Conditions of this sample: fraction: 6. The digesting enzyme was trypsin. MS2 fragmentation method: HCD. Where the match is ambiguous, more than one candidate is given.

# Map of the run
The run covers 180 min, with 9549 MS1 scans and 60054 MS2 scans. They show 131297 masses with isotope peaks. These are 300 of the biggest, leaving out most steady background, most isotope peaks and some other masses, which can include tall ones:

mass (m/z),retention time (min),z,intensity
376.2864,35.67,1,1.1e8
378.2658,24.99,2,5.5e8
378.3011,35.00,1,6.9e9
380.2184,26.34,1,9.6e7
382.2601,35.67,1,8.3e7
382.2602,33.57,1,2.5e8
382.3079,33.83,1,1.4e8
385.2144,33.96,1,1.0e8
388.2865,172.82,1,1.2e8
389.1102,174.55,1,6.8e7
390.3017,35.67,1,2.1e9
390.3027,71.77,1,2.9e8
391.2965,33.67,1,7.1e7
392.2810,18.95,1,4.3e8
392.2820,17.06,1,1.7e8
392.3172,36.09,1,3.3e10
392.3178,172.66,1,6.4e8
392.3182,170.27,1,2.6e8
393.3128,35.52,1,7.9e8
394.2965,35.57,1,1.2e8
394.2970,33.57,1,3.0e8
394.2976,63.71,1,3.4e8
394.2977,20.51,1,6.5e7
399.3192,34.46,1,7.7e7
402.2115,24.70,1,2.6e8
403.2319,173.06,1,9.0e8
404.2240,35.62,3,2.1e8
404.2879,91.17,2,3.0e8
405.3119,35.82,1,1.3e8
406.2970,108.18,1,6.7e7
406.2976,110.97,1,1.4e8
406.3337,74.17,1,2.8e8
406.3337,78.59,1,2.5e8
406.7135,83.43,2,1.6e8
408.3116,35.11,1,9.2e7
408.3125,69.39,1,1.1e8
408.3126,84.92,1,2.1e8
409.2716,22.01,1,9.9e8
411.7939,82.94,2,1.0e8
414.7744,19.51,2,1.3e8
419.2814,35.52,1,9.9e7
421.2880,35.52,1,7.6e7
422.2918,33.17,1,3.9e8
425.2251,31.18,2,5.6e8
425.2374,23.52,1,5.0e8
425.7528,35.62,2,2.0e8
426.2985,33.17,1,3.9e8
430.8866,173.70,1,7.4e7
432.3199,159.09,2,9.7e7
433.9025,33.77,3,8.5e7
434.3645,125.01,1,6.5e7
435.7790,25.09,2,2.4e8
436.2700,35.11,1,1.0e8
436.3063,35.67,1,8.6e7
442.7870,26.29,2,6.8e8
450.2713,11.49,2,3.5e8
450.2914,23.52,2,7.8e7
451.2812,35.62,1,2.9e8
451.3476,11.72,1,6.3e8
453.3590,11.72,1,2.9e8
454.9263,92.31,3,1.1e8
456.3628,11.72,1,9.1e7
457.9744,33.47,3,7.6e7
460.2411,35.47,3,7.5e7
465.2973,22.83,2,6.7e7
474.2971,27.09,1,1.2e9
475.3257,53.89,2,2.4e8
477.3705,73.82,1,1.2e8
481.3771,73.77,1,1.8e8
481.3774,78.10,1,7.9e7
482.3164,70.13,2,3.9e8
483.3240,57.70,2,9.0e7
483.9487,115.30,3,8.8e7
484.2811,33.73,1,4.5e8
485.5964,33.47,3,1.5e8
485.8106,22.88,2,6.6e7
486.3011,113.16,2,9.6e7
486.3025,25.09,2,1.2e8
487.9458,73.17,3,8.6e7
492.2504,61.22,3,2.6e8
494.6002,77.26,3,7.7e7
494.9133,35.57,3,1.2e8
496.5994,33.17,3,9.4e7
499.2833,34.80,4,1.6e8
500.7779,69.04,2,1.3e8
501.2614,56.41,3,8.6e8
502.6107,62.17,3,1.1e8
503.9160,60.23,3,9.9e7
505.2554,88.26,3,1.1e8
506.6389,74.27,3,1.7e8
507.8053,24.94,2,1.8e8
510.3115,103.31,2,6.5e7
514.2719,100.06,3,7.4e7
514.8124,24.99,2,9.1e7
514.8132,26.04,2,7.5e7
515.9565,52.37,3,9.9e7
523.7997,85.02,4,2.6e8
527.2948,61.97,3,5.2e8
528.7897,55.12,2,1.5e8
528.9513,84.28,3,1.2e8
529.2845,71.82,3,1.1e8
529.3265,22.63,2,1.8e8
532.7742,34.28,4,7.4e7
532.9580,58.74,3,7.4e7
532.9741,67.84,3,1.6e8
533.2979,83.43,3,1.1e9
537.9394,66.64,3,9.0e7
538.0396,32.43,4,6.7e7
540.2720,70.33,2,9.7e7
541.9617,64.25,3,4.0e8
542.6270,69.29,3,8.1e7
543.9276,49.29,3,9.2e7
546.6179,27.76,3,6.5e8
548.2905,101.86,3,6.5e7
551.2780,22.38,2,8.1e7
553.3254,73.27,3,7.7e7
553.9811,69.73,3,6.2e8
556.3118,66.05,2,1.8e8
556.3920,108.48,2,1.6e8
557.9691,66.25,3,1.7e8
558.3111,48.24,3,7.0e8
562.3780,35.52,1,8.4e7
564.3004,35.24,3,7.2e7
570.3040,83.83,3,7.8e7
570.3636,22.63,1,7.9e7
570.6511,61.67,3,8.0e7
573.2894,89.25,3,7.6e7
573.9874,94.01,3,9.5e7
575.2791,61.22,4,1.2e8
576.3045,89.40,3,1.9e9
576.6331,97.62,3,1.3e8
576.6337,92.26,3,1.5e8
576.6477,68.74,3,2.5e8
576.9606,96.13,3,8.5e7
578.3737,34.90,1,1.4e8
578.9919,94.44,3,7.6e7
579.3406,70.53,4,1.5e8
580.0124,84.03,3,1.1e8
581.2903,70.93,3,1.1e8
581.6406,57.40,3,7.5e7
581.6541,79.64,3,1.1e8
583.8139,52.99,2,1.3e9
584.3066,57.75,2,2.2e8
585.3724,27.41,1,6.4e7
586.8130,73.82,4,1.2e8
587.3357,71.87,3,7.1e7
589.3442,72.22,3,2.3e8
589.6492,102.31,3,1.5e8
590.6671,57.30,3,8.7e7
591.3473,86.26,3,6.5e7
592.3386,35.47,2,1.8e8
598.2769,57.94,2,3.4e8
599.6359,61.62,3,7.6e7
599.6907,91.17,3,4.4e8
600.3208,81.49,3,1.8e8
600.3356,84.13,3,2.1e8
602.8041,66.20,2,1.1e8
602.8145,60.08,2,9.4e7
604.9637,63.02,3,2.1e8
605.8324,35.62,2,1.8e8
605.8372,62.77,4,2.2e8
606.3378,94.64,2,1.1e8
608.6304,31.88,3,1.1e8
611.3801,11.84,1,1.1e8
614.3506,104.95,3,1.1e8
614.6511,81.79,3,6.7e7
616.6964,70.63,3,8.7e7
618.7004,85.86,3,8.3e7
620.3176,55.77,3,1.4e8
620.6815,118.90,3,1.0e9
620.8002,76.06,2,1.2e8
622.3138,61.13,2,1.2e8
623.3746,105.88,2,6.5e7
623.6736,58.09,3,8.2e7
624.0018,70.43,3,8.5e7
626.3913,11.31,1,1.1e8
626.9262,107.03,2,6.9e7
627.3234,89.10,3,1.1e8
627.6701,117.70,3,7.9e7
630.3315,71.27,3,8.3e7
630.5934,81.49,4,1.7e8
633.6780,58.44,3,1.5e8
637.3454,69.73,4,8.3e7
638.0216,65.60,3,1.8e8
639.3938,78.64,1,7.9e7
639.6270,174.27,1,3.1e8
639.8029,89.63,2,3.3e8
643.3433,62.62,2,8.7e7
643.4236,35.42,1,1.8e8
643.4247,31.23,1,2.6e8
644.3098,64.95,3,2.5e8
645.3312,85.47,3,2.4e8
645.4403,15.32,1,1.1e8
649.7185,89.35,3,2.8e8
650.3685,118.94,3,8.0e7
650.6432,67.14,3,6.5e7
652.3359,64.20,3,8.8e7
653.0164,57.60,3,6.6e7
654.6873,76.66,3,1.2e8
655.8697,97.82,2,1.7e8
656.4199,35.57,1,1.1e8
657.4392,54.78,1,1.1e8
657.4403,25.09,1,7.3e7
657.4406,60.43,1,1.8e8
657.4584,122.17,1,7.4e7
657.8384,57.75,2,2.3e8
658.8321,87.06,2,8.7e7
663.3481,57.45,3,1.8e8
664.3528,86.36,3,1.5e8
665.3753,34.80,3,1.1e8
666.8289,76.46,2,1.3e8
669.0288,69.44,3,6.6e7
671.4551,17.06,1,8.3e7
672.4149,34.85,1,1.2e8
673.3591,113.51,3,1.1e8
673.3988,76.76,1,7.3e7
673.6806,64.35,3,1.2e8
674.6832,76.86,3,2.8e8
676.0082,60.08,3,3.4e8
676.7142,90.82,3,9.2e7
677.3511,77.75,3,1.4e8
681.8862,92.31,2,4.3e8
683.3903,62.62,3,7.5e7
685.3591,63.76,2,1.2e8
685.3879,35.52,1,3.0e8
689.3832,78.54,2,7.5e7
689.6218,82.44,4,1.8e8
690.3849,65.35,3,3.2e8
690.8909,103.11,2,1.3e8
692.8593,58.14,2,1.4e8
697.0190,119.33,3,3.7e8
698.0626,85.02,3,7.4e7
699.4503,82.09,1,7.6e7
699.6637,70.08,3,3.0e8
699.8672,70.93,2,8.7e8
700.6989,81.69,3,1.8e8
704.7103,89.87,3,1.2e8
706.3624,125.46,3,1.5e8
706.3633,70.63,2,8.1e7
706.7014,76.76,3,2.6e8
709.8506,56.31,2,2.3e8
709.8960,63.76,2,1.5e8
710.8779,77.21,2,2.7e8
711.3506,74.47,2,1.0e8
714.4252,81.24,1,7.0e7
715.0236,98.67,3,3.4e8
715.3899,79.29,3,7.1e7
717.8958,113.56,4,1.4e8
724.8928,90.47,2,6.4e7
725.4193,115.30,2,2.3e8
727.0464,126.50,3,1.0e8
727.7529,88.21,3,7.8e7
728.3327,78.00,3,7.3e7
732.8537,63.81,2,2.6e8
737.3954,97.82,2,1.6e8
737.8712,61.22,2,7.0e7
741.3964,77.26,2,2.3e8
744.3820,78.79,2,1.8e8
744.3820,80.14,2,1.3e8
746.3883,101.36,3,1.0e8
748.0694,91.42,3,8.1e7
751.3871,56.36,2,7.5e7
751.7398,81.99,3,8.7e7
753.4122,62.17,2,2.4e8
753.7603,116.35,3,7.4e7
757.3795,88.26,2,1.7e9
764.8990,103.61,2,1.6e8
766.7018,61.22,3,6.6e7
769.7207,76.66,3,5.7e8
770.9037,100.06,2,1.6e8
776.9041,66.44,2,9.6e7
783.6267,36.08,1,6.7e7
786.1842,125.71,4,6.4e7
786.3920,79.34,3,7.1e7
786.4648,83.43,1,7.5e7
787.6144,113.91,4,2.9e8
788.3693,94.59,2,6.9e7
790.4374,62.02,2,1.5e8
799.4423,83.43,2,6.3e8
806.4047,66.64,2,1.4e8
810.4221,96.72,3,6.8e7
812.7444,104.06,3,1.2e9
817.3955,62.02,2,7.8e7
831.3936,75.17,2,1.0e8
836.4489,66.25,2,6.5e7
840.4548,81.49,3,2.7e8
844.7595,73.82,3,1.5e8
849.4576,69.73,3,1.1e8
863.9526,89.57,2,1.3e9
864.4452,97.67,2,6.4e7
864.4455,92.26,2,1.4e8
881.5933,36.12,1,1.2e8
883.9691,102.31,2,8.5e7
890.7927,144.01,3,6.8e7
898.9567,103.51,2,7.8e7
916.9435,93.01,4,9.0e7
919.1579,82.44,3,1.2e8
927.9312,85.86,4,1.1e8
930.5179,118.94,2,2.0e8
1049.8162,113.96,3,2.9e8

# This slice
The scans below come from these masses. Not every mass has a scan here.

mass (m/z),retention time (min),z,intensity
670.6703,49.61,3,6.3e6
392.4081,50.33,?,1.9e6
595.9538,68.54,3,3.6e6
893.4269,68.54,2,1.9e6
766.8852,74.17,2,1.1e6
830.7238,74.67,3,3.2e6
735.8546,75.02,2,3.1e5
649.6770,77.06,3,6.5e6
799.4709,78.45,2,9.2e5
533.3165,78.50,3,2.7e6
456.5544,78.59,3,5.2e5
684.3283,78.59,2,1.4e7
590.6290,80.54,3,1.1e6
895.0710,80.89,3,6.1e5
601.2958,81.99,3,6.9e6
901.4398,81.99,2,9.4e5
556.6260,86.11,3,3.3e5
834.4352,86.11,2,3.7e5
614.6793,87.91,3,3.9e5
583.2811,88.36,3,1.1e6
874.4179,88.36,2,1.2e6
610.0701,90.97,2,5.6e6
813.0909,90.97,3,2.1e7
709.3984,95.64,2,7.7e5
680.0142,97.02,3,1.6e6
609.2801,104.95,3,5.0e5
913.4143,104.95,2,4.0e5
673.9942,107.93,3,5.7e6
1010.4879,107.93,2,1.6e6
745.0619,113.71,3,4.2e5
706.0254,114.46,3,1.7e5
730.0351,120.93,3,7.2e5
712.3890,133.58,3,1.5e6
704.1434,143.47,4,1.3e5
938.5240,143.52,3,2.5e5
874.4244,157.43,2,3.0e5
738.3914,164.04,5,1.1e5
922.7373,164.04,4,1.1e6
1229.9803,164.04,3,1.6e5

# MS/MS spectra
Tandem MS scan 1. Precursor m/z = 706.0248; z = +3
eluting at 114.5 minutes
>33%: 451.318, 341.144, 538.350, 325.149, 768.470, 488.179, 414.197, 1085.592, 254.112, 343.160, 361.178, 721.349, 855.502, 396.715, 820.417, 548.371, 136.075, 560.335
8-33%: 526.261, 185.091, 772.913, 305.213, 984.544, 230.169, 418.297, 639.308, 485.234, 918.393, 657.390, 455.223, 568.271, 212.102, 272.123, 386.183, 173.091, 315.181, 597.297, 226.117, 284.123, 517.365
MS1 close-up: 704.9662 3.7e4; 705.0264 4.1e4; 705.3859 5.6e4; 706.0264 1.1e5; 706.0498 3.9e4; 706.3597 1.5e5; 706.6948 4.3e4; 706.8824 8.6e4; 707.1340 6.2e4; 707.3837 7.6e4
Ion assignments: y7 (768.470), y8 +S (855.502), y9 +E (984.544), y10 +T (1085.592), b5 (918.393), b4-H3PO4 (721.349), b5-H3PO4 (820.417), tag ion (305.213)
Shortlist: {"(tmtpro)-EAS(ph)M(ox)VITESPAALQLR": "high, 85%"}

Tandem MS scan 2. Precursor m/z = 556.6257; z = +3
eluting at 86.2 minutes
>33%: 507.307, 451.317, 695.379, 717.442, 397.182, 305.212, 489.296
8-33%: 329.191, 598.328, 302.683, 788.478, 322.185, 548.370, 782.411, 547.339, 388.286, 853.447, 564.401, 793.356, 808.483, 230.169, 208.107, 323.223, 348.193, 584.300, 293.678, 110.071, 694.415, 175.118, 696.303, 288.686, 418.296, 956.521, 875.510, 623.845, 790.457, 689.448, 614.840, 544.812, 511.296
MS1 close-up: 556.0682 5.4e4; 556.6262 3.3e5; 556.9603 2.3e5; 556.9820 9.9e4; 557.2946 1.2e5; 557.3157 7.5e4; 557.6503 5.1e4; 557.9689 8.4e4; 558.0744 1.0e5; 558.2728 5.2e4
Ion assignments: y1 +R (175.118), y3 +PG (329.191), y6 +SLS(ph) (696.303), y7 +P (793.356), y7^2 (397.182), b2 +(tmtpro)-TT (507.307), b4 +PL (717.442), b5 +A (788.478), b6 +S (875.510), y5-H3PO4 (511.296), y6-H3PO4 (598.328), y7-H3PO4 (695.379), y7-H3PO4^2 (348.193), y8-H3PO4 (782.411), y9-H3PO4 (853.447), b2-H2O (489.296), a4 (689.448), tag ion (305.212)
Shortlist: {"(tmtpro)-TTPLASPSLS(ph)PGR": "high, 95%"}

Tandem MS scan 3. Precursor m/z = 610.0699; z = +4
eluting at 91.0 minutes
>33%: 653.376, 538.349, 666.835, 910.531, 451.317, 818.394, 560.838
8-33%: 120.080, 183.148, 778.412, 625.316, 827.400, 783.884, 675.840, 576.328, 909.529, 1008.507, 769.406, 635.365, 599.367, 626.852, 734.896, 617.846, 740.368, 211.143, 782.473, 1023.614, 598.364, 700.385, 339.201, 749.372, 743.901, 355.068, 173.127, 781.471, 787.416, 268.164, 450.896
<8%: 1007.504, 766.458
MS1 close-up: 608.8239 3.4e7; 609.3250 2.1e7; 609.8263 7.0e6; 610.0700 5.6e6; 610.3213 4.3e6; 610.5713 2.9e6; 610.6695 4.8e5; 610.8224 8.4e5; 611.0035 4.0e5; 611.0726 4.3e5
Ion assignments: y1 +K(tmtpro) (451.317), y2 +S (538.349), y3 +D (653.376), y4 +I (766.458), b5^2 (625.316), b6^2 +T (675.840), b7^2 +F (749.372), y3-H2O (635.365), b5-H3PO4^2 (576.328), b6-H3PO4^2 (626.852), b6-H2O^2 (666.835), b7-H3PO4^2 (700.385), b7-H2O^2 (740.368), b8-H3PO4^2 (743.901), b8-H2O^2 (783.884), b9-H3PO4^2 (787.416), b9-H2O^2 (827.400), imm. F (120.080)
Shortlist: {"(tmtpro)-K(tmtpro)S(ph)ETDTFSSIDSK(tmtpro)": "low, 50%", "(tmtpro)-K(tmtpro)SET(ph)DTFSSIDSK(tmtpro)": "low, 45%"}

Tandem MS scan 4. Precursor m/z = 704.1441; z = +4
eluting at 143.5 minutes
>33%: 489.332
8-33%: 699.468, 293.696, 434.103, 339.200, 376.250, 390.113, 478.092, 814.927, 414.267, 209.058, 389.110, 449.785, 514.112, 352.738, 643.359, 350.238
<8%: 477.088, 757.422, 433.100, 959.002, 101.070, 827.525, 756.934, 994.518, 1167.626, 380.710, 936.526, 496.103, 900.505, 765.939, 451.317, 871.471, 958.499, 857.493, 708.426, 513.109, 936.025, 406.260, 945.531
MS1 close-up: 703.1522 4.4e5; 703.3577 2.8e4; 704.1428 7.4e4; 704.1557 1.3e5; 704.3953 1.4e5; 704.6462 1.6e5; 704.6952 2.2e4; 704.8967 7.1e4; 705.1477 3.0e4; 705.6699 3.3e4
Ion assignments: y3^2 +PK(tmtpro)R (352.738), y8^2 (643.359), y10^2 +DI (757.422), y11^2 +D (814.927), y12^2 +L (871.471), y14^2 +SS (958.499), b1 +(tmtpro)-A (376.250), b2 +I (489.332), b4 +PL (699.468), b5 +Q (827.525), y10-H3PO4^2 (708.426), y11-H3PO4^2 (765.939), int(PLQ) (339.200), imm. Q (101.070), y14^2+i (959.002)
Shortlist: {"(tmtpro)-AIPLQASSLDDISLLST(ph)PK(tmtpro)R": "low, 60%", "(tmtpro)-AIPLQASSLDDISLLS(ph)TPK(tmtpro)R": "very low, 25%", "(tmtpro)-AIPLQASSLDDIS(ph)LLSTPK(tmtpro)R": "very low, 15%"}

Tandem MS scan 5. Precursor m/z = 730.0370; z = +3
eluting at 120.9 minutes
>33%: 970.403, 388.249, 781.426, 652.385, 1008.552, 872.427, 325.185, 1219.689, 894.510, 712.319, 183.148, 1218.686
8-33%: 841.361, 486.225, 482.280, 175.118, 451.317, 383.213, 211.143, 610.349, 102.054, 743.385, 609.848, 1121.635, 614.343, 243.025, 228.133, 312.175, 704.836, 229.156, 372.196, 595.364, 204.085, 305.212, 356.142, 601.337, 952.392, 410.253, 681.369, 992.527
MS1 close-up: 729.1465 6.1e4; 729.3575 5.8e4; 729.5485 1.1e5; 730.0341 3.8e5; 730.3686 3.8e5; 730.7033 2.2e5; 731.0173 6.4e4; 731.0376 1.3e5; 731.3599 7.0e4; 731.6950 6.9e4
Ion assignments: y1 +R (175.118), y2 +H (312.175), y3 +A (383.213), y4 +V (482.280), y5 +L (595.364), y6 +G (652.385), y7 +E (781.426), y8 +L (894.510), y9 +N (1008.552), y10 +L (1121.635), y11 +P (1218.686), y11^2 (609.848), b1 +(tmtpro)-T(ph) (486.225), b3 +PE (712.319), b4 +E (841.361), b5 +E (970.403), y11-NH3^2 (601.337), b3-H3PO4 (614.343), b4-H3PO4 (743.385), b5-H3PO4 (872.427), b5-H2O (952.392), int(PL-CO) (183.148), int(PL) (211.143), int(LN) (228.133), int(PLN) (325.185), int(PEE) (356.142), imm. E (102.054), tag ion (305.212), y11^2+i (610.349), y11+i (1219.689)
Shortlist: {"(tmtpro)-T(ph)PEEEPLNLEGLVAHR": "very high, 99%"}

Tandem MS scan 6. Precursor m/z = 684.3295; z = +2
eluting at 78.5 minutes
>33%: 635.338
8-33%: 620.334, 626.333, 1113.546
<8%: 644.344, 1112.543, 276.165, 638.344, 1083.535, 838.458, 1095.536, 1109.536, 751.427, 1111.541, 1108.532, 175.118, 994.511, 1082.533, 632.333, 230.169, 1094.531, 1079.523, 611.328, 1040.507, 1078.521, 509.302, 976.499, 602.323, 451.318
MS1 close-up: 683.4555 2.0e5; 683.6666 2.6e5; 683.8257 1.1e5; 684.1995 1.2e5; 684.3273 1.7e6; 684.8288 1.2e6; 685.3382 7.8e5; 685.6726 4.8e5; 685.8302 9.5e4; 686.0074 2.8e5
Ion assignments: y1 +R (175.118), y2 +T (276.165), b2 +(tmtpro)-GF (509.302), b3 +E (638.344), b4 +L (751.427), b5 +S (838.458), y6-H3PO4 (632.333), b3-H2O (620.334), b7-H3PO4 (994.511), precursor-H3PO4^2 (635.338)
Shortlist: {"(tmtpro)-GFELSSS(ph)TR": "moderate, 65%", "(tmtpro)-GFELSS(ph)STR": "very low, 30%"}

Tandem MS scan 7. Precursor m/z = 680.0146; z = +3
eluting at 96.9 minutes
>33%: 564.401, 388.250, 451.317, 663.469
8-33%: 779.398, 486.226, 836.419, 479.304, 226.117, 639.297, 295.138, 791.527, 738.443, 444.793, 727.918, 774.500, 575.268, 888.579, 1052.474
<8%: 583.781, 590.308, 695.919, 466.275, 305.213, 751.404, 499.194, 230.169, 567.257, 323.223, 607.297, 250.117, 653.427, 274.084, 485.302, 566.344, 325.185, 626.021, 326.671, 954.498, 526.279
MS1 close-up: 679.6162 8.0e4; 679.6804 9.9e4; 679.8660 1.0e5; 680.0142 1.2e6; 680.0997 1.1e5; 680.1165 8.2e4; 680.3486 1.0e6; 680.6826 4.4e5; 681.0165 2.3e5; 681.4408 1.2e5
Ion assignments: y1 +K(tmtpro) (451.317), y2 +L (564.401), y3 +V (663.469), y4 +Q (791.527), y5 +P (888.579), y5^2 (444.793), b1 +(tmtpro)-T(ph) (486.226), b4 +PPV (779.398), b5 +G (836.419), y4-NH3 (774.500), y6-H3PO4^2 (479.304), y11-H3PO4^2 (727.918), b2-H3PO4 (485.302), b5-H3PO4 (738.443), b7-H3PO4 (1052.474), a4 (751.404), int(PQ) (226.117), int(PQV) (325.185), tag ion (305.213)
Shortlist: {"(tmtpro)-T(ph)PPVGM(ox)S(ph)PQVLK(tmtpro)": "very high, 99%"}

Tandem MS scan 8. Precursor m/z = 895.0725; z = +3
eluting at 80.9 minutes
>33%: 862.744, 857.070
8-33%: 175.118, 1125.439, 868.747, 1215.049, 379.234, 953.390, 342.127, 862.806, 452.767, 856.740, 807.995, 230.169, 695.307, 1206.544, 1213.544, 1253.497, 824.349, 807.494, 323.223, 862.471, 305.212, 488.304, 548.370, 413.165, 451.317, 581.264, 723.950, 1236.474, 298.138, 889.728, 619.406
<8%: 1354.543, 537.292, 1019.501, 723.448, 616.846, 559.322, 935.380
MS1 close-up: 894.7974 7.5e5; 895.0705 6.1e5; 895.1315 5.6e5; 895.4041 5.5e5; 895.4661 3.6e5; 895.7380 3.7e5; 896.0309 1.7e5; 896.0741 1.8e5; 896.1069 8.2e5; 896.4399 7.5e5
Ion assignments: y1 +R (175.118), y5 (581.264), y6 +N (695.307), y7 +E (824.349), y8 +E (953.390), y10 +GD (1125.439), y11 +Q (1253.497), y12 +T (1354.543), y8-H2O (935.380), y11-NH3 (1236.474), b4-H3PO4^2 (379.234), b5-H3PO4^2 (452.767), b7-H3PO4^2 (559.322), tag ion (305.212)
Shortlist: {"(tmtpro)-IRNS(ph)FVNNTQGDEENGFSDR": "high, 95%"}

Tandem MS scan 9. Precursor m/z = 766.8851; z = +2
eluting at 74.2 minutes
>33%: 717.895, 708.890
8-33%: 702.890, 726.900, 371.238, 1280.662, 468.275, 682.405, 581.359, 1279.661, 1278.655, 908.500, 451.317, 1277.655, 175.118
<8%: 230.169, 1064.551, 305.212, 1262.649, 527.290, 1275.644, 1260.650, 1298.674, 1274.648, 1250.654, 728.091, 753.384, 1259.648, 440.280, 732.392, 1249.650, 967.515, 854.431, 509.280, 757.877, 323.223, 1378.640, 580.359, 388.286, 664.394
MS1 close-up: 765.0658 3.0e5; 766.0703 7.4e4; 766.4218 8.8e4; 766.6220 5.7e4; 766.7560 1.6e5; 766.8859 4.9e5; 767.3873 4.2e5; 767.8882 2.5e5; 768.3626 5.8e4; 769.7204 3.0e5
Ion assignments: y1 +R (175.118), y3 +PV (371.238), b1 +(tmtpro)-Y (468.275), b2 +I (581.359), b3 +T (682.405), b5 +PE (908.500), y5-H3PO4 (527.290), y7-H3PO4 (753.384), y8-H3PO4 (854.431), y9-H3PO4 (967.515), b3-H2O (664.394), b7-H3PO4 (1064.551), a1 (440.280), precursor-H3PO4^2 (717.895), precursor-H2O^2 (757.877), tag ion (305.212)
Shortlist: {"(tmtpro)-YITPESS(ph)PVR": "high, 90%", "(tmtpro)-YITPES(ph)SPVR": "very low, 5%"}

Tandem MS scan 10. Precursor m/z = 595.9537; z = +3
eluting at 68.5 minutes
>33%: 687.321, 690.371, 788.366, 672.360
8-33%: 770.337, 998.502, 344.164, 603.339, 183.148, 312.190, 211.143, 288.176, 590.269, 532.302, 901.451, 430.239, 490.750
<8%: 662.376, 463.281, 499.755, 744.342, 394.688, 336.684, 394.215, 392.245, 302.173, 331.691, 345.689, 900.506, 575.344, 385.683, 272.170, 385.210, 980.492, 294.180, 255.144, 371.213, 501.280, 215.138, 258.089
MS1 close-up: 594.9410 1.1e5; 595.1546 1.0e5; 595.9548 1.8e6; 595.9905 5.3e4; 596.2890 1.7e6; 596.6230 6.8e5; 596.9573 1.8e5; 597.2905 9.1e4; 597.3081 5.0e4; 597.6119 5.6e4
Ion assignments: y2 +PR (272.170), y4 +SA (430.239), y5 +C(cam) (590.269), y6 +P (687.321), y6^2 (344.164), y7^2 +T (394.688), y8 +L (901.451), y9^2 +P (499.755), b1 +(tmtpro)-S (392.245), b2 +A (463.281), y2-NH3 (255.144), y7-H2O^2 (385.683), y9-H2O^2 (490.750), b3-H3PO4 (532.302), b4-H3PO4 (603.339), b5-H3PO4 (690.371), b5-H2O (770.337), b7-H3PO4 (900.506), int(PL-CO) (183.148), int(PL) (211.143), int(LT) (215.138), int(PC(cam)) (258.089), int(PLT-H2O) (294.180), int(PLT) (312.190)
Shortlist: {"(tmtpro)-SAS(ph)ASPLTPC(cam)SAPR": "high, 95%"}

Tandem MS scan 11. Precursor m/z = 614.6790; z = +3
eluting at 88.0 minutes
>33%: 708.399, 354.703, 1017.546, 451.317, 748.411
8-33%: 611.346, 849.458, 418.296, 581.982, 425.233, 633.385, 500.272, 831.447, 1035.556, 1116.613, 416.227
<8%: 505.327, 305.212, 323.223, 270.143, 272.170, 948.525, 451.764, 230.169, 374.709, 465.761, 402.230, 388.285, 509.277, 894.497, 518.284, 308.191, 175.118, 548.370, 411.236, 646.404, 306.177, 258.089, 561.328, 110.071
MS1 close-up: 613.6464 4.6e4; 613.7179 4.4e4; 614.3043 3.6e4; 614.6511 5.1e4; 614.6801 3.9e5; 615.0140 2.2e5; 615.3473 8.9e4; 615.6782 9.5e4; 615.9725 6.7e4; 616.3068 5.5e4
Ion assignments: y1 +K(tmtpro) (451.317), y2 +C(cam) (611.346), y2^2 (306.177), y3 +P (708.399), y3^2 (354.703), y5 +SV (894.497), b1 +(tmtpro)-L (418.296), b2 +S (505.327), b3 +Q (633.385), b4 +D (748.411), b5 +T (849.458), b6 +V (948.525), b7 +S (1035.556), b5-H2O (831.447), b7-H2O (1017.546), b8-H2O (1116.613), int(PC(cam)) (258.089), tag ion (305.212)
Shortlist: {"(tmtpro)-LSQDTVSVPC(cam)K(tmtpro)": "very high, 99%"}

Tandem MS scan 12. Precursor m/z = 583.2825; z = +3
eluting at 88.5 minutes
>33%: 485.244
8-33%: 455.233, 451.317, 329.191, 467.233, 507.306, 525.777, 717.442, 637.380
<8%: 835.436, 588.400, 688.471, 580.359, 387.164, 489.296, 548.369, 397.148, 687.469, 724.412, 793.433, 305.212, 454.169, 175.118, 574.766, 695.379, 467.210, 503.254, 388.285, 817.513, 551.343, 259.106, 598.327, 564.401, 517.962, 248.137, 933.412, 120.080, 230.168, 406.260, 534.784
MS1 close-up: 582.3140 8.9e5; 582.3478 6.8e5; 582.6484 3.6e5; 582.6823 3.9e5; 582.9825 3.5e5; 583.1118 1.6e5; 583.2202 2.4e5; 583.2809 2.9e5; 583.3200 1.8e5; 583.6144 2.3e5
Against scan 2, the neutral mass is about 79.97 Da heavier. Recurring here: scan 2's b2, b4, y1 and y3.
Ion assignments: y1 +R (175.118), y3 +PG (329.191), b1 +(tmtpro)-T (406.260), b2 +T (507.306), b4 +PL (717.442), y6-H3PO4 (598.327), y7-H3PO4 (695.379), y9-H3PO4 (933.412), y9-H3PO4^2 (467.210), b2-H2O (489.296), tag ion (305.212)
Shortlist: {"(tmtpro)-TTPLAS(ph)PSLS(ph)PGR": "high, 85%", "(tmtpro)-TTPLAS(ph)PS(ph)LSPGR": "very low, 15%"}

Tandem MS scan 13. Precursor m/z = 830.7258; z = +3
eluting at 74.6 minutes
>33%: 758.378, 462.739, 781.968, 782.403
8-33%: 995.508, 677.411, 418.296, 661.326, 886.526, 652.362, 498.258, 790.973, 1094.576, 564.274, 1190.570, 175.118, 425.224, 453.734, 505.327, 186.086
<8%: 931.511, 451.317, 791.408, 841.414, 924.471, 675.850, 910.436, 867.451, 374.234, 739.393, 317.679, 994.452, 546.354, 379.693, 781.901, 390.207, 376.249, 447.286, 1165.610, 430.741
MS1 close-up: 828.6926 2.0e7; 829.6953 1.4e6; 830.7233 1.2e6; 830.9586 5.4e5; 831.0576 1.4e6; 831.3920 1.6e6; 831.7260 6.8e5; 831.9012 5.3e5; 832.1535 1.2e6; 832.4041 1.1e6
Ion assignments: y1 +R (175.118), y4 +PYE (564.274), y5 +P (661.326), y6 +P (758.378), y6^2 (379.693), b1 +(tmtpro)-L (418.296), b2 +S (505.327), b3 +M(ox) (652.362), b4 +S (739.393), b5 +Q (867.451), b6 +G (924.471), b7 +A (995.508), b8 +V (1094.576), b9 +A (1165.610), y7-H3PO4 (841.414), b7-CH4SO (931.511), int(QG) (186.086)
Shortlist: {"(tmtpro)-LSM(ox)SQGAVANANST(ph)PPPYER": "high, 90%", "(tmtpro)-LSM(ox)SQGAVANANS(ph)TPPPYER": "very low, 10%"}

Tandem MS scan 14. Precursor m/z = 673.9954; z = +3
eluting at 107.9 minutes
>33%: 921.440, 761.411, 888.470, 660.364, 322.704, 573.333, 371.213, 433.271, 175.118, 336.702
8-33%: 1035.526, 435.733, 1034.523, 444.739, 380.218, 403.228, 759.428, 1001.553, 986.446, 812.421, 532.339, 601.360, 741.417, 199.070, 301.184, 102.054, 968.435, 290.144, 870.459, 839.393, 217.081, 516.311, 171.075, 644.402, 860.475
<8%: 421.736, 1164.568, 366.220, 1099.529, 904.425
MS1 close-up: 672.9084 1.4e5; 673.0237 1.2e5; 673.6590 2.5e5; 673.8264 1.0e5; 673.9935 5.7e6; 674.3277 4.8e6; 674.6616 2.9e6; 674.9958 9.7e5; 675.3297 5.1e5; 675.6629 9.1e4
Ion assignments: y1 +R (175.118), y2 +D (290.144), y3 +L (403.228), y4 +I (516.311), y5 +G (573.333), y6 +S (660.364), y7 +T (761.411), y8 +C(cam) (921.440), y9 +L (1034.523), b1 +(tmtpro)-Q (433.271), b2 +V (532.339), b6 (986.446), b7 +L (1099.529), b3-H3PO4 (601.360), b5-H3PO4 (759.428), b5-H2O (839.393), b6-H3PO4 (888.470), b6-H2O (968.435), b7-H3PO4 (1001.553), int(SE-H2O) (199.070), int(SE) (217.081), imm. E (102.054), y9+i (1035.526)
Shortlist: {"(tmtpro)-QVS(ph)ASELC(cam)TSGILDR": "very high, 99%"}

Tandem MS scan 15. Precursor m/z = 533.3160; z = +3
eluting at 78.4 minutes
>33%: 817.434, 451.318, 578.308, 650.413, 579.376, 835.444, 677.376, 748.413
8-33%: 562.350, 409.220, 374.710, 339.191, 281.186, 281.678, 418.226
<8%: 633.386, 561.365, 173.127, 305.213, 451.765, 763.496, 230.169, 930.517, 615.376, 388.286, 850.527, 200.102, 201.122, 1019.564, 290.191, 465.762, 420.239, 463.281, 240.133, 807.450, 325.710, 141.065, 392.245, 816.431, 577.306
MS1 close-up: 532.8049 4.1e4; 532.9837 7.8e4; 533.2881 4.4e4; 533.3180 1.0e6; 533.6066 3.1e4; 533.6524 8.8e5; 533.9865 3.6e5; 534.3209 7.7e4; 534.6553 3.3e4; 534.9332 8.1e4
Ion assignments: y1 +K(tmtpro) (451.318), y2 +Q (579.376), y2^2 (290.191), y3 +A (650.413), y3^2 (325.710), y4 +I (763.496), y5 +S (850.527), b1 +(tmtpro)-S (392.245), b2 +A (463.281), b3 +D (578.308), b4 +V (677.376), b5 +A (748.413), b6 +S (835.444), b8 +IA (1019.564), y2-H2O (561.365), y2-NH3 (562.350), y2-NH3^2 (281.678), y3-NH3 (633.386), b6-H2O (817.434), b7-H2O (930.517), a6 (807.450), int(SI-CO) (173.127), int(AQ) (200.102), int(SI) (201.122), tag ion (305.213)
Shortlist: {"(tmtpro)-SADVASIAQK(tmtpro)": "very high, 99%"}

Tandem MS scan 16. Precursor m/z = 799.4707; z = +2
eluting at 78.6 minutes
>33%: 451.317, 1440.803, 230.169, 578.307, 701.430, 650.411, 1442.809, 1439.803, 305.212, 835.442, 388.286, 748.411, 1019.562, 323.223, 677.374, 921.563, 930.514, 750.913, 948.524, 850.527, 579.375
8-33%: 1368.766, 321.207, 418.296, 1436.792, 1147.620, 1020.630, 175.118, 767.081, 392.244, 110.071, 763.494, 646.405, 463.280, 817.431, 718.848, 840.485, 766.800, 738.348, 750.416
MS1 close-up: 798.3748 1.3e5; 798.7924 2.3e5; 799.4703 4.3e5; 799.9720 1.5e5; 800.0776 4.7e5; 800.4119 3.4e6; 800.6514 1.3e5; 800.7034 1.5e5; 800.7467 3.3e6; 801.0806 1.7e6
Same neutral mass as scan 15, in a different charge state and at about the same time. The peaks in common include that scan's b5, b6, b8, y1, y2, y3, y4 and y5.
Ion assignments: y1 +K(tmtpro) (451.317), y2 +Q (579.375), y3 +A (650.411), y4 +I (763.494), y5 +S (850.527), y6 +A (921.563), y7 +V (1020.630), b1 +(tmtpro)-S (392.244), b2 +A (463.280), b3 +D (578.307), b4 +V (677.374), b5 +A (748.411), b6 +S (835.442), b7 +I (948.524), b8 +A (1019.562), b9 +Q (1147.620), b6-H2O (817.431), b7-H2O (930.514), tag ion (305.212)
Shortlist: {"(tmtpro)-SADVASIAQK(tmtpro)": "very high, 99%"}

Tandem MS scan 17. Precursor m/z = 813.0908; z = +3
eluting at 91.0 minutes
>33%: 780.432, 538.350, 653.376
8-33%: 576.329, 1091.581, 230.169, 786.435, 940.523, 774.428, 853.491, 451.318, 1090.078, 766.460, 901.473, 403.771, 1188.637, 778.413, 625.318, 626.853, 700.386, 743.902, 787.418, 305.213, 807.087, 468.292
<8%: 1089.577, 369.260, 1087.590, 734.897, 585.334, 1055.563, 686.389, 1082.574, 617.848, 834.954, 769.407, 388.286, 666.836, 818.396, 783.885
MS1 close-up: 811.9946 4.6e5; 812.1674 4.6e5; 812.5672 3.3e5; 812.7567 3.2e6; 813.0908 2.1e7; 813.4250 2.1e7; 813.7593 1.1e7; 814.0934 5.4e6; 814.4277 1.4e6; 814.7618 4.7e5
Ion assignments: y1 +K(tmtpro) (451.318), y2 +S (538.350), y3 +D (653.376), y4 +I (766.460), y5 +S (853.491), y6 +S (940.523), y7 +F (1087.590), y8 +T (1188.637), b1^2 +(tmtpro)-K(tmtpro) (369.260), b5^2 (625.318), b2-H3PO4^2 (403.771), b3-H3PO4^2 (468.292), b5-H3PO4^2 (576.329), b6-H3PO4^2 (626.853), b6-H2O^2 (666.836), b7-H3PO4^2 (700.386), b8-H3PO4^2 (743.902), b8-H2O^2 (783.885), b9-H3PO4^2 (787.418), b11-H3PO4^2 (901.473), precursor-H3PO4^3 (780.432), precursor-H2O^3 (807.087), tag ion (305.213)
Shortlist: {"(tmtpro)-K(tmtpro)S(ph)ETDTFSSIDSK(tmtpro)": "very high, 98%"}

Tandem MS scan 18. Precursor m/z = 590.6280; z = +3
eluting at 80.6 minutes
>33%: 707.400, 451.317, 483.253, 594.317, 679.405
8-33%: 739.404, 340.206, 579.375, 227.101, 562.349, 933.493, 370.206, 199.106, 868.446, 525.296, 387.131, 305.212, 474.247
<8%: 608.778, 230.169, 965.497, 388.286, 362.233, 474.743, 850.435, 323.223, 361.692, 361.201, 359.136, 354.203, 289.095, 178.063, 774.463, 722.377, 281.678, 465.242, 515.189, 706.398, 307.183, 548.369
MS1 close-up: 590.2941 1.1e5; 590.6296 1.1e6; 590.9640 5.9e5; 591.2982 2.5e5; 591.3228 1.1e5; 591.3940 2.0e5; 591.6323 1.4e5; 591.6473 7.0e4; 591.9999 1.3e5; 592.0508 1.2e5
Ion assignments: y1 +K(tmtpro) (451.317), y2 +Q (579.375), y3 +C(cam) (739.404), y3^2 (370.206), y4 +E (868.446), y5 +P (965.497), y5^2 (483.253), b1 +(tmtpro)-G (362.233), b2 +Y (525.296), y2-NH3 (562.349), y2-NH3^2 (281.678), y3-NH3 (722.377), y3-NH3^2 (361.692), y4-H2O (850.435), y5-H2O^2 (474.247), y5-NH3^2 (474.743), b3-H3PO4 (594.317), b4-H3PO4 (707.400), b6-H3PO4 (933.493), int(PE-CO) (199.106), int(PE) (227.101), int(C(cam)Q) (289.095), int(PEC(cam)) (387.131), int(PEC(cam)Q) (515.189), tag ion (305.212)
Shortlist: {"(tmtpro)-GYS(ph)IPEC(cam)QK(tmtpro)": "very high, 99%"}

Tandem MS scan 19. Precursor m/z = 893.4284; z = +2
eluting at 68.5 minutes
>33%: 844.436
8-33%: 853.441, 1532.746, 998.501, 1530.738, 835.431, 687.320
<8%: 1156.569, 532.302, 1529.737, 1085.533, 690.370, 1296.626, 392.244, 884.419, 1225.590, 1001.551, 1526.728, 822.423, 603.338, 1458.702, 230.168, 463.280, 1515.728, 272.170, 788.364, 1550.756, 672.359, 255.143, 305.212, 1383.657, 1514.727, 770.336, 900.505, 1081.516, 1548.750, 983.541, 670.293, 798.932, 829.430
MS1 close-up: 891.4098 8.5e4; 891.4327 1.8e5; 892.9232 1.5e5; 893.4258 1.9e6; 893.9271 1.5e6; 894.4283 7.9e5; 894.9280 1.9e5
Same neutral mass as scan 10, in a different charge state and at about the same time. Shared peaks include scan 10's b1, b2, y2 and y6.
Ion assignments: y2 +PR (272.170), y6 (687.320), y7 +T (788.364), y9 +PL (998.501), y10 +S (1085.533), y11 +A (1156.569), b1 +(tmtpro)-S (392.244), b2 +A (463.280), y2-NH3 (255.143), y6-NH3 (670.293), y12-H3PO4 (1225.590), y13-H3PO4 (1296.626), b3-H3PO4 (532.302), b4-H3PO4 (603.338), b5-H3PO4 (690.370), b5-H2O (770.336), b7-H3PO4 (900.505), b8-H3PO4 (1001.551), b8-H2O (1081.516), precursor-H3PO4^2 (844.436), precursor-H2O^2 (884.419), tag ion (305.212)
Shortlist: {"(tmtpro)-SAS(ph)ASPLTPC(cam)SAPR": "very high, 99%"}

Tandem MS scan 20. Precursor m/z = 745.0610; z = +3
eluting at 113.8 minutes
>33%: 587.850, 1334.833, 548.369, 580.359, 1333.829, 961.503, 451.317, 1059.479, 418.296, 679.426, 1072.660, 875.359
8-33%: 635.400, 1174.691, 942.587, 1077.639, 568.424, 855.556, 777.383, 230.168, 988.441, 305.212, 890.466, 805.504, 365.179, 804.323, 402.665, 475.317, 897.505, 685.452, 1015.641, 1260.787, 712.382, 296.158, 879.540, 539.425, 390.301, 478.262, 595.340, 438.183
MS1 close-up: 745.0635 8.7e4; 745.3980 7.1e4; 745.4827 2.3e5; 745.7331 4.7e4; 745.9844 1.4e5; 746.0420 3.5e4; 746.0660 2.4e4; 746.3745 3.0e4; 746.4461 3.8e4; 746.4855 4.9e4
Ion assignments: y1 +K(tmtpro) (451.317), y2 +E (580.359), y3 +V (679.426), y5 +SL (879.540), y7 +PT (1077.639), y8 +P (1174.691), y8^2 (587.850), b5 (804.323), b6 +A (875.359), b7 +I (988.441), b8 +A (1059.479), b6-H3PO4 (777.383), b7-H3PO4 (890.466), b8-H3PO4 (961.503), int(PPT) (296.158), int(PPTSLV) (595.340), tag ion (305.212)
Shortlist: {"(tmtpro)-S(ph)M(ox)GGAAIAPPTSLVEK(tmtpro)": "high, 85%"}

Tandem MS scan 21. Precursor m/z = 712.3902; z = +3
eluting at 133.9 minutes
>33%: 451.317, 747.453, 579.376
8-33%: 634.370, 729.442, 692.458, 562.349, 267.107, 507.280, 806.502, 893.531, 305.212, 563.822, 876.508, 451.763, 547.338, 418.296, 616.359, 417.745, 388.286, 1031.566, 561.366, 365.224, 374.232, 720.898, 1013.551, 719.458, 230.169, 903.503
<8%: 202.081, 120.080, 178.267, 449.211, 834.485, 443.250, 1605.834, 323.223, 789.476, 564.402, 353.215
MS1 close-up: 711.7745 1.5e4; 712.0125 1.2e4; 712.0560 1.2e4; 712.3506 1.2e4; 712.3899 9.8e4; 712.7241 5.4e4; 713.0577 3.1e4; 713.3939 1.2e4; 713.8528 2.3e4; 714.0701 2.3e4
Ion assignments: y1 +K(tmtpro) (451.317), y2 +Q (579.376), y3 +L (692.458), y4 +N (806.502), y5 +S (893.531), b1 +(tmtpro)-I (418.296), b2 +E (547.338), b3 +S (634.370), b4 +L (747.453), b5 +S (834.485), y2-H2O (561.366), y2-NH3 (562.349), y4-NH3 (789.476), y5-NH3 (876.508), b3-H2O (616.359), b4-H2O (729.442), b6-H3PO4 (903.503), b7-H3PO4 (1031.566), a4 (719.458), int(SN) (202.081), tag ion (305.212)
Shortlist: {"(tmtpro)-IESLSS(ph)QLSNLQK(tmtpro)": "very high, 99%"}

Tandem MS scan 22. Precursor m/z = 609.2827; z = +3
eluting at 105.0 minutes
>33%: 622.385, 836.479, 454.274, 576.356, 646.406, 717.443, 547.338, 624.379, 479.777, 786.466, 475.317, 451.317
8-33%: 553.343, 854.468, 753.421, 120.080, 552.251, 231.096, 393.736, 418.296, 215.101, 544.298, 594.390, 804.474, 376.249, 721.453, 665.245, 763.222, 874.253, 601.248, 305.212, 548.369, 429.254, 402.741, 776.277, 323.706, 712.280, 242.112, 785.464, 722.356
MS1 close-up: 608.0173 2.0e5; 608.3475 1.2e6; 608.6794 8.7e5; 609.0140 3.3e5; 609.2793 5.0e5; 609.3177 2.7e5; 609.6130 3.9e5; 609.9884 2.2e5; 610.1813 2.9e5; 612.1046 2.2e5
Ion assignments: y5 (763.222), b1 +(tmtpro)-L (418.296), b2 +G (475.317), b3 +F (622.385), b4 +V (721.453), b5 +D (836.479), y5-H3PO4 (665.245), y6-NH3 (874.253), a3 (594.390), imm. F (120.080), tag ion (305.212)
Shortlist: {"(tmtpro)-LGFVDVQNC(cam)M(ox)S(ph)R": "high, 90%"}

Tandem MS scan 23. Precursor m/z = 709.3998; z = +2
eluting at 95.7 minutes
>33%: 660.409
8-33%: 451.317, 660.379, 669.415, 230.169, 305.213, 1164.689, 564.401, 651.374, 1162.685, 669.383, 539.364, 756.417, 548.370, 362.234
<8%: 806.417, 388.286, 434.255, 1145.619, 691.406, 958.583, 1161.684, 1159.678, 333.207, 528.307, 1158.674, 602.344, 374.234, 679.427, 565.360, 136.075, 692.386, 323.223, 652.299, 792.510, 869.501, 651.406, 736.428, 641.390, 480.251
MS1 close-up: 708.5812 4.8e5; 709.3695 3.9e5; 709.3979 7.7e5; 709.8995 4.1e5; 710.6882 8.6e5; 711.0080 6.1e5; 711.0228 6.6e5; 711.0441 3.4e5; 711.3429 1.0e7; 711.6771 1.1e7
Ion assignments: y1 +K(tmtpro) (451.317), y2 +I (564.401), y3 +D (679.427), y4 +L (792.510), b1 +(tmtpro)-G (362.234), y6-H3PO4 (958.583), b3-H3PO4 (528.307), b4-H3PO4 (641.390), b5-H3PO4 (756.417), b6-H3PO4 (869.501), precursor-H3PO4^2 (660.409), tag ion (305.213)
Shortlist: {"(tmtpro)-GPS(ph)LDIK(tmtpro)": "very high, 98%"}

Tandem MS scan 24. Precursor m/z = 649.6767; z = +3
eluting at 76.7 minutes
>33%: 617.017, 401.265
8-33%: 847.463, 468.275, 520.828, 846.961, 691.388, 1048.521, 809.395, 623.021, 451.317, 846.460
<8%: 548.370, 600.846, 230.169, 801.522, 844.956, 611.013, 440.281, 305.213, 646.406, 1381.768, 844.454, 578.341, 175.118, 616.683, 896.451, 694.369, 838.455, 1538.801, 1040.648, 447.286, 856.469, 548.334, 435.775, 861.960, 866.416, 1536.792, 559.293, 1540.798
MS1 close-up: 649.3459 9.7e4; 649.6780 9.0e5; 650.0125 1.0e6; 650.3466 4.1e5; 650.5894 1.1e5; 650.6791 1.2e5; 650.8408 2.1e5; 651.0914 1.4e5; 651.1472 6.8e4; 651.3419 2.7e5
Ion assignments: y1 +R (175.118), y4 +PPK(tmtpro) (801.522), y4^2 (401.265), b1 +(tmtpro)-Y (468.275), b3 +PE (694.369), b4 +D (809.395), b5 +G (866.416), y5-H3PO4^2 (435.775), y7-H3PO4 (1040.648), y7-H3PO4^2 (520.828), y8-H3PO4^2 (578.341), y10-H3PO4 (1381.768), y10-H3PO4^2 (691.388), b7-H3PO4 (1048.521), a1 (440.281), precursor-H3PO4^3 (617.017), tag ion (305.213)
Shortlist: {"(tmtpro)-YPEDGLS(ph)PPK(tmtpro)R": "very high, 99%"}

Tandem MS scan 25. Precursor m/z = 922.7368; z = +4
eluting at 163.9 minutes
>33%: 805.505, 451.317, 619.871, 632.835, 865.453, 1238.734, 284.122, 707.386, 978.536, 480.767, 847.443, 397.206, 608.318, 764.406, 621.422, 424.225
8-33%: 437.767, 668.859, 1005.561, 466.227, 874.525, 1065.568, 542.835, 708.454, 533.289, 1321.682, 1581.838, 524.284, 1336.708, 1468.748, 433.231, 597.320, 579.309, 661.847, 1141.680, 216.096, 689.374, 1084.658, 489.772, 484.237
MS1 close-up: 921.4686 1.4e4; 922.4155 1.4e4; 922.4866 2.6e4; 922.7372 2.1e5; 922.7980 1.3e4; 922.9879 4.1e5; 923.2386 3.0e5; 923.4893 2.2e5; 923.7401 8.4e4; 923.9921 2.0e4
Ion assignments: y1 +K(tmtpro) (451.317), y3 +GI (621.422), y4 +S (708.454), y5 +P (805.505), y10 (1336.708), y10^2 (668.859), b3 +(tmtpro)-DTS (608.318), b4 +V (707.386), b5 +G (764.406), b6 +T (865.453), b7 +L (978.536), b8 +S (1065.568), b11 +QAG (1321.682), b12 +F (1468.748), b13 +L (1581.838), y6-H3PO4 (874.525), y6-H3PO4^2 (437.767), y8-H3PO4 (1084.658), y8-H3PO4^2 (542.835), y9-H3PO4 (1141.680), y10-H3PO4 (1238.734), y10-H3PO4^2 (619.871), b4-H2O (689.374), b6-H2O (847.443), int(SQ) (216.096), int(PGE) (284.122), int(LPGE) (397.206), int(PGELS) (484.237), int(PGELSL) (597.320)
Shortlist: {"(tmtpro)-DTSVGTLSQAGFLPGELSLSSPGPLS(ph)PSGIK(tmtpro)": "very high, 99%"}

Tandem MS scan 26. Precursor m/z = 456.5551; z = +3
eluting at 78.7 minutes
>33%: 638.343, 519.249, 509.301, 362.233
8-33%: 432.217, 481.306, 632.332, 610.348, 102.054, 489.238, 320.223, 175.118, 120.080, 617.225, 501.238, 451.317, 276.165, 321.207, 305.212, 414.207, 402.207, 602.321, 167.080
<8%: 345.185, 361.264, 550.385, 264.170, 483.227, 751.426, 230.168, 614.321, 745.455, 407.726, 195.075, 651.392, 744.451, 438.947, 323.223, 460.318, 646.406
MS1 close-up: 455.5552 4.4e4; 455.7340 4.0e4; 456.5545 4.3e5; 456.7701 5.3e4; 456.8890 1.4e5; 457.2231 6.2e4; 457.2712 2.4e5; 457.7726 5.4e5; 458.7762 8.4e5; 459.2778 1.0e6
Ion assignments: y1 +R (175.118), y2 +T (276.165), y5 +SSS(ph) (617.225), b1 +(tmtpro)-G (362.233), b2 +F (509.301), b3 +E (638.343), b4 +L (751.426), y3-H3PO4 (345.185), y4-H3PO4 (432.217), y5-H3PO4 (519.249), y6-H3PO4 (632.332), a2 (481.306), a3 (610.348), imm. E (102.054), imm. F (120.080), tag ion (305.212)
Shortlist: {"(tmtpro)-GFELSSS(ph)TR": "high, 90%", "(tmtpro)-GFELSS(ph)STR": "very low, 5%"}

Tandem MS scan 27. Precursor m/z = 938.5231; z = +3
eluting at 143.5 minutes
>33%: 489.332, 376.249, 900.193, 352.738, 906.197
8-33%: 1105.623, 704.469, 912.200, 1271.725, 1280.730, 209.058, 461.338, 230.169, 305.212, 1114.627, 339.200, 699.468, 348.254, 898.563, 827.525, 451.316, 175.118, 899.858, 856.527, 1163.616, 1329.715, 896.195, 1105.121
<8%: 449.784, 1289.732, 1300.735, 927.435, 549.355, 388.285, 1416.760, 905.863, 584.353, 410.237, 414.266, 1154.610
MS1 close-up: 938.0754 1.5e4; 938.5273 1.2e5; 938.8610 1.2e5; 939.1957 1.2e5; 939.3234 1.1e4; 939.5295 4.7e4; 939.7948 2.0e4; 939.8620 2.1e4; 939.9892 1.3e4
Ion assignments: y1 +R (175.118), y3 +PK(tmtpro) (704.469), y3^2 (352.738), b1 +(tmtpro)-A (376.249), b2 +I (489.332), b4 +PL (699.468), b5 +Q (827.525), b6 +A (898.563), b10 (1300.735), y18-NH3^2 (1154.610), a1 (348.254), a2 (461.338), precursor-H3PO4^3 (905.863), int(PLQ) (339.200), int(PLQA) (410.237), tag ion (305.212)
Shortlist: {"(tmtpro)-AIPLQASSLDDISLLST(ph)PK(tmtpro)R": "low, 55%", "(tmtpro)-AIPLQASSLDDISLLS(ph)TPK(tmtpro)R": "very low, 20%", "(tmtpro)-AIPLQASSLDDIS(ph)LLSTPK(tmtpro)R": "very low, 10%"}

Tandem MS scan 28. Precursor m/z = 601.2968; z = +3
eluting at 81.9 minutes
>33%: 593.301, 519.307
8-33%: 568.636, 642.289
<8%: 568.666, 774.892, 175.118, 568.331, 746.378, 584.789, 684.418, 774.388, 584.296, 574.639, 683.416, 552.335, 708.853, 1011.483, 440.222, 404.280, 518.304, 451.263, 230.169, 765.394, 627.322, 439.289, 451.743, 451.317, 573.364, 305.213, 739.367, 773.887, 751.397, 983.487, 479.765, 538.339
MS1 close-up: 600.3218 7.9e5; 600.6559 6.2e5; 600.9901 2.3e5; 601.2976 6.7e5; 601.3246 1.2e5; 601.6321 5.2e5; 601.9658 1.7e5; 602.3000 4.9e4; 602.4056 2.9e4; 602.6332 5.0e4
Ion assignments: y1 +R (175.118), y3 +YL (451.263), y10^2 (642.289), b1 +(tmtpro)-V (404.280), b2 +D (519.307), b6^2 (479.765), y6-H3PO4 (746.378), y7-H3PO4^2 (451.743), y10-H3PO4^2 (593.301), b8-NH3^2 (584.296), b9-H3PO4^2 (627.322), b10-H3PO4^2 (708.853), b11-H3PO4^2 (765.394), precursor-H3PO4^3 (568.636), int(PGER) (440.222), tag ion (305.213)
Shortlist: {"(tmtpro)-VDPGERPES(ph)YLR": "high, 95%"}

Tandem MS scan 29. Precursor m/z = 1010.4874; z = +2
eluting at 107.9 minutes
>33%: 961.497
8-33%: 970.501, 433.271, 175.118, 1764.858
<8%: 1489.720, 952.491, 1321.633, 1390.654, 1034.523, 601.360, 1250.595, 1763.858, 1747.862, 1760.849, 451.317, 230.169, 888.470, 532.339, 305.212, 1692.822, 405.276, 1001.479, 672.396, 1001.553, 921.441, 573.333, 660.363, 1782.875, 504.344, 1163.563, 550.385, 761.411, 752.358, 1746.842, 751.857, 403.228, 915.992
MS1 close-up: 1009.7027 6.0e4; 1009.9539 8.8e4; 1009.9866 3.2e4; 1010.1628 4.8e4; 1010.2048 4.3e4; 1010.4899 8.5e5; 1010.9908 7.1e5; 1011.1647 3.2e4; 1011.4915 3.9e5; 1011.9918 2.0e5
The same neutral mass as scan 14, at another charge and at about the same time. Recurring here: that scan's b2, y1, y3, y5, y6, y7, y8 and y9.
Ion assignments: y1 +R (175.118), y3 +LD (403.228), y5 +GI (573.333), y6 +S (660.363), y7 +T (761.411), y8 +C(cam) (921.441), y9 +L (1034.523), y10 +E (1163.563), y11 +S (1250.595), y12 +A (1321.633), b1 +(tmtpro)-Q (433.271), b2 +V (532.339), y13-H3PO4 (1390.654), y14-H3PO4 (1489.720), b3-H3PO4 (601.360), b4-H3PO4 (672.396), b4-H2O (752.358), b6-H3PO4 (888.470), b7-H3PO4 (1001.553), b14-H3PO4 (1747.862), a1 (405.276), a2 (504.344), precursor-H3PO4^2 (961.497), precursor-H2O^2 (1001.479), tag ion (305.212)
Shortlist: {"(tmtpro)-QVS(ph)ASELC(cam)TSGILDR": "very high, 99%"}

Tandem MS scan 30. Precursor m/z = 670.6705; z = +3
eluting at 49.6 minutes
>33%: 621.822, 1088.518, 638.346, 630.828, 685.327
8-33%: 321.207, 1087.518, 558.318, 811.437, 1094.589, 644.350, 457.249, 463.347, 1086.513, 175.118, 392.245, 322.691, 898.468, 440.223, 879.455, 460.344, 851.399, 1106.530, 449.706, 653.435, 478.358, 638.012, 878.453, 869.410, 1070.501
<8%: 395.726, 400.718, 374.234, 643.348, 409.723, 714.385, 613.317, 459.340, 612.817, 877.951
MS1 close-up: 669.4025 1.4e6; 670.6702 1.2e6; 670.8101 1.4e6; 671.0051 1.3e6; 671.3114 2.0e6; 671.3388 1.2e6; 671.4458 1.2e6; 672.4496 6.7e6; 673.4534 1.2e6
Ion assignments: y1 +R (175.118), y4 +PGQ (457.249), y6 +SV (643.348), y7 +A (714.385), y8 +P (811.437), y9 +S (898.468), y11 +PV (1094.589), y4-NH3 (440.223), b3-H3PO4^2 (322.691), b5-H3PO4^2 (409.723), b5-H2O^2 (449.706), precursor-H3PO4^3 (638.012)
Shortlist: {"(tmtpro)-RNS(ph)SSPVSPASVPGQR": "moderate, 70%", "(tmtpro)-RNSSS(ph)PVSPASVPGQR": "very low, 20%"}

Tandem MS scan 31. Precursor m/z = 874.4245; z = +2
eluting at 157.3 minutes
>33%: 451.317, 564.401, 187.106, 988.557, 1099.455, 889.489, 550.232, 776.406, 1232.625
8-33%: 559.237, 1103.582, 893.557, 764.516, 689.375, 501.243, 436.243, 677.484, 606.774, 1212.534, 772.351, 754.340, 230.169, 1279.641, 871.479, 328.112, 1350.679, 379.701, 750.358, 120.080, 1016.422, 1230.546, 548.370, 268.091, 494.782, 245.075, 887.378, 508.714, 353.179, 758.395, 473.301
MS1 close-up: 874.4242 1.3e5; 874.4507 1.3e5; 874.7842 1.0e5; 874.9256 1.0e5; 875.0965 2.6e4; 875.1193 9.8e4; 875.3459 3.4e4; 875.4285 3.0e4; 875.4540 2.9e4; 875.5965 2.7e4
Ion assignments: y2 +PA (187.106), b5 (772.351), b6 +D (887.378), b7 +E (1016.422), b9 +TL (1230.546), b5-H2O (754.340), b8-H2O (1099.455), b9-H2O (1212.534), b10-H3PO4 (1279.641), b11-H3PO4 (1350.679), imm. F (120.080)
Shortlist: {"(tmtpro)-GS(ph)GSVDETLFALPA": "low, 60%", "(tmtpro)-GSGS(ph)VDETLFALPA": "low, 40%"}

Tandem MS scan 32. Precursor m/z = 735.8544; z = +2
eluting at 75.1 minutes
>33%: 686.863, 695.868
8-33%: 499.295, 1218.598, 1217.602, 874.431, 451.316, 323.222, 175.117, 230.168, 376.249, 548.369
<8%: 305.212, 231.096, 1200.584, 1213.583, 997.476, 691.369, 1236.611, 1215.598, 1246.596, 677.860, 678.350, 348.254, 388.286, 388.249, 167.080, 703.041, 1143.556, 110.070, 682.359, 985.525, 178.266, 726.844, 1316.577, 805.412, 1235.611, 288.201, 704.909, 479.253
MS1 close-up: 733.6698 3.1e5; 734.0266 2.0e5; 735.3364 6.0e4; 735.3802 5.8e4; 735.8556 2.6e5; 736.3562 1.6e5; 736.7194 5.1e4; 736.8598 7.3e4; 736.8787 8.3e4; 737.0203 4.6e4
Ion assignments: y1 +R (175.117), y2 +L (288.201), y4 +PN (499.295), b1 +(tmtpro)-A (376.249), b3 +WE (691.369), b4 +N (805.412), y6-H3PO4 (682.359), y8-H3PO4 (997.476), b5-H3PO4 (874.431), a1 (348.254), precursor-H3PO4^2 (686.863), precursor-H2O^2 (726.844), tag ion (305.212)
Shortlist: {"(tmtpro)-AWENS(ph)PNLR": "very high, 99%"}

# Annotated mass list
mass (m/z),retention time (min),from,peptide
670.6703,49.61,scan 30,(tmtpro)-RNS(ph)SSPVSPASVPGQR (site uncertain)
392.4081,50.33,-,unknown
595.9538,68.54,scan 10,(tmtpro)-SAS(ph)ASPLTPC(cam)SAPR
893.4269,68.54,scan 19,(tmtpro)-SAS(ph)ASPLTPC(cam)SAPR
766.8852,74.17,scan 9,(tmtpro)-YITPESS(ph)PVR (site uncertain)
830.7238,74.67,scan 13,(tmtpro)-LSM(ox)SQGAVANANST(ph)PPPYER (site uncertain)
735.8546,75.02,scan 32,(tmtpro)-AWENS(ph)PNLR
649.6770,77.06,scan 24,(tmtpro)-YPEDGLS(ph)PPK(tmtpro)R
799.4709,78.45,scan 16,(tmtpro)-SADVASIAQK(tmtpro)
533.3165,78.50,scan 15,(tmtpro)-SADVASIAQK(tmtpro)
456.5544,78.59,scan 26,(tmtpro)-GFELSSS(ph)TR (site uncertain)
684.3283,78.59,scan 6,(tmtpro)-GFELSSS(ph)TR (site uncertain)
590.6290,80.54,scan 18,(tmtpro)-GYS(ph)IPEC(cam)QK(tmtpro)
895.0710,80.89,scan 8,(tmtpro)-IRNS(ph)FVNNTQGDEENGFSDR
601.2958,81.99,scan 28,(tmtpro)-VDPGERPES(ph)YLR
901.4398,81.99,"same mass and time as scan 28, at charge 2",(tmtpro)-VDPGERPES(ph)YLR
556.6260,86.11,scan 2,(tmtpro)-TTPLASPSLS(ph)PGR
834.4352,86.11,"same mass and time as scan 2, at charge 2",(tmtpro)-TTPLASPSLS(ph)PGR
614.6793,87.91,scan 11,(tmtpro)-LSQDTVSVPC(cam)K(tmtpro)
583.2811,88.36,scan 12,(tmtpro)-TTPLAS(ph)PSLS(ph)PGR (site uncertain)
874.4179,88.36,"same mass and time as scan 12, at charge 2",(tmtpro)-TTPLAS(ph)PSLS(ph)PGR (site uncertain)
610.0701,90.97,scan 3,(tmtpro)-K(tmtpro)S(ph)ETDTFSSIDSK(tmtpro) (site uncertain)
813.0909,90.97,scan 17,(tmtpro)-K(tmtpro)S(ph)ETDTFSSIDSK(tmtpro)
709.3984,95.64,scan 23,(tmtpro)-GPS(ph)LDIK(tmtpro)
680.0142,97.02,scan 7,(tmtpro)-T(ph)PPVGM(ox)S(ph)PQVLK(tmtpro)
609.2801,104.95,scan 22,(tmtpro)-LGFVDVQNC(cam)M(ox)S(ph)R
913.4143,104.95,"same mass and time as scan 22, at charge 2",(tmtpro)-LGFVDVQNC(cam)M(ox)S(ph)R
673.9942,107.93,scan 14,(tmtpro)-QVS(ph)ASELC(cam)TSGILDR
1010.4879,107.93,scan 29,(tmtpro)-QVS(ph)ASELC(cam)TSGILDR
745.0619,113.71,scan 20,(tmtpro)-S(ph)M(ox)GGAAIAPPTSLVEK(tmtpro)
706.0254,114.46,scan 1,(tmtpro)-EAS(ph)M(ox)VITESPAALQLR
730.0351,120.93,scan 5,(tmtpro)-T(ph)PEEEPLNLEGLVAHR
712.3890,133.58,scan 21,(tmtpro)-IESLSS(ph)QLSNLQK(tmtpro)
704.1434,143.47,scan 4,(tmtpro)-AIPLQASSLDDISLLST(ph)PK(tmtpro)R (site uncertain)
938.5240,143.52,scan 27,(tmtpro)-AIPLQASSLDDISLLST(ph)PK(tmtpro)R (site uncertain)
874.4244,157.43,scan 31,(tmtpro)-GS(ph)GSVDETLFALPA (site uncertain)
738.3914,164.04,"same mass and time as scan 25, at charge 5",(tmtpro)-DTSVGTLSQAGFLPGELSLSSPGPLS(ph)PSGIK(tmtpro)
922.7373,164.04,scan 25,(tmtpro)-DTSVGTLSQAGFLPGELSLSSPGPLS(ph)PSGIK(tmtpro)
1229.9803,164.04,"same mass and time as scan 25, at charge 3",(tmtpro)-DTSVGTLSQAGFLPGELSLSSPGPLS(ph)PSGIK(tmtpro)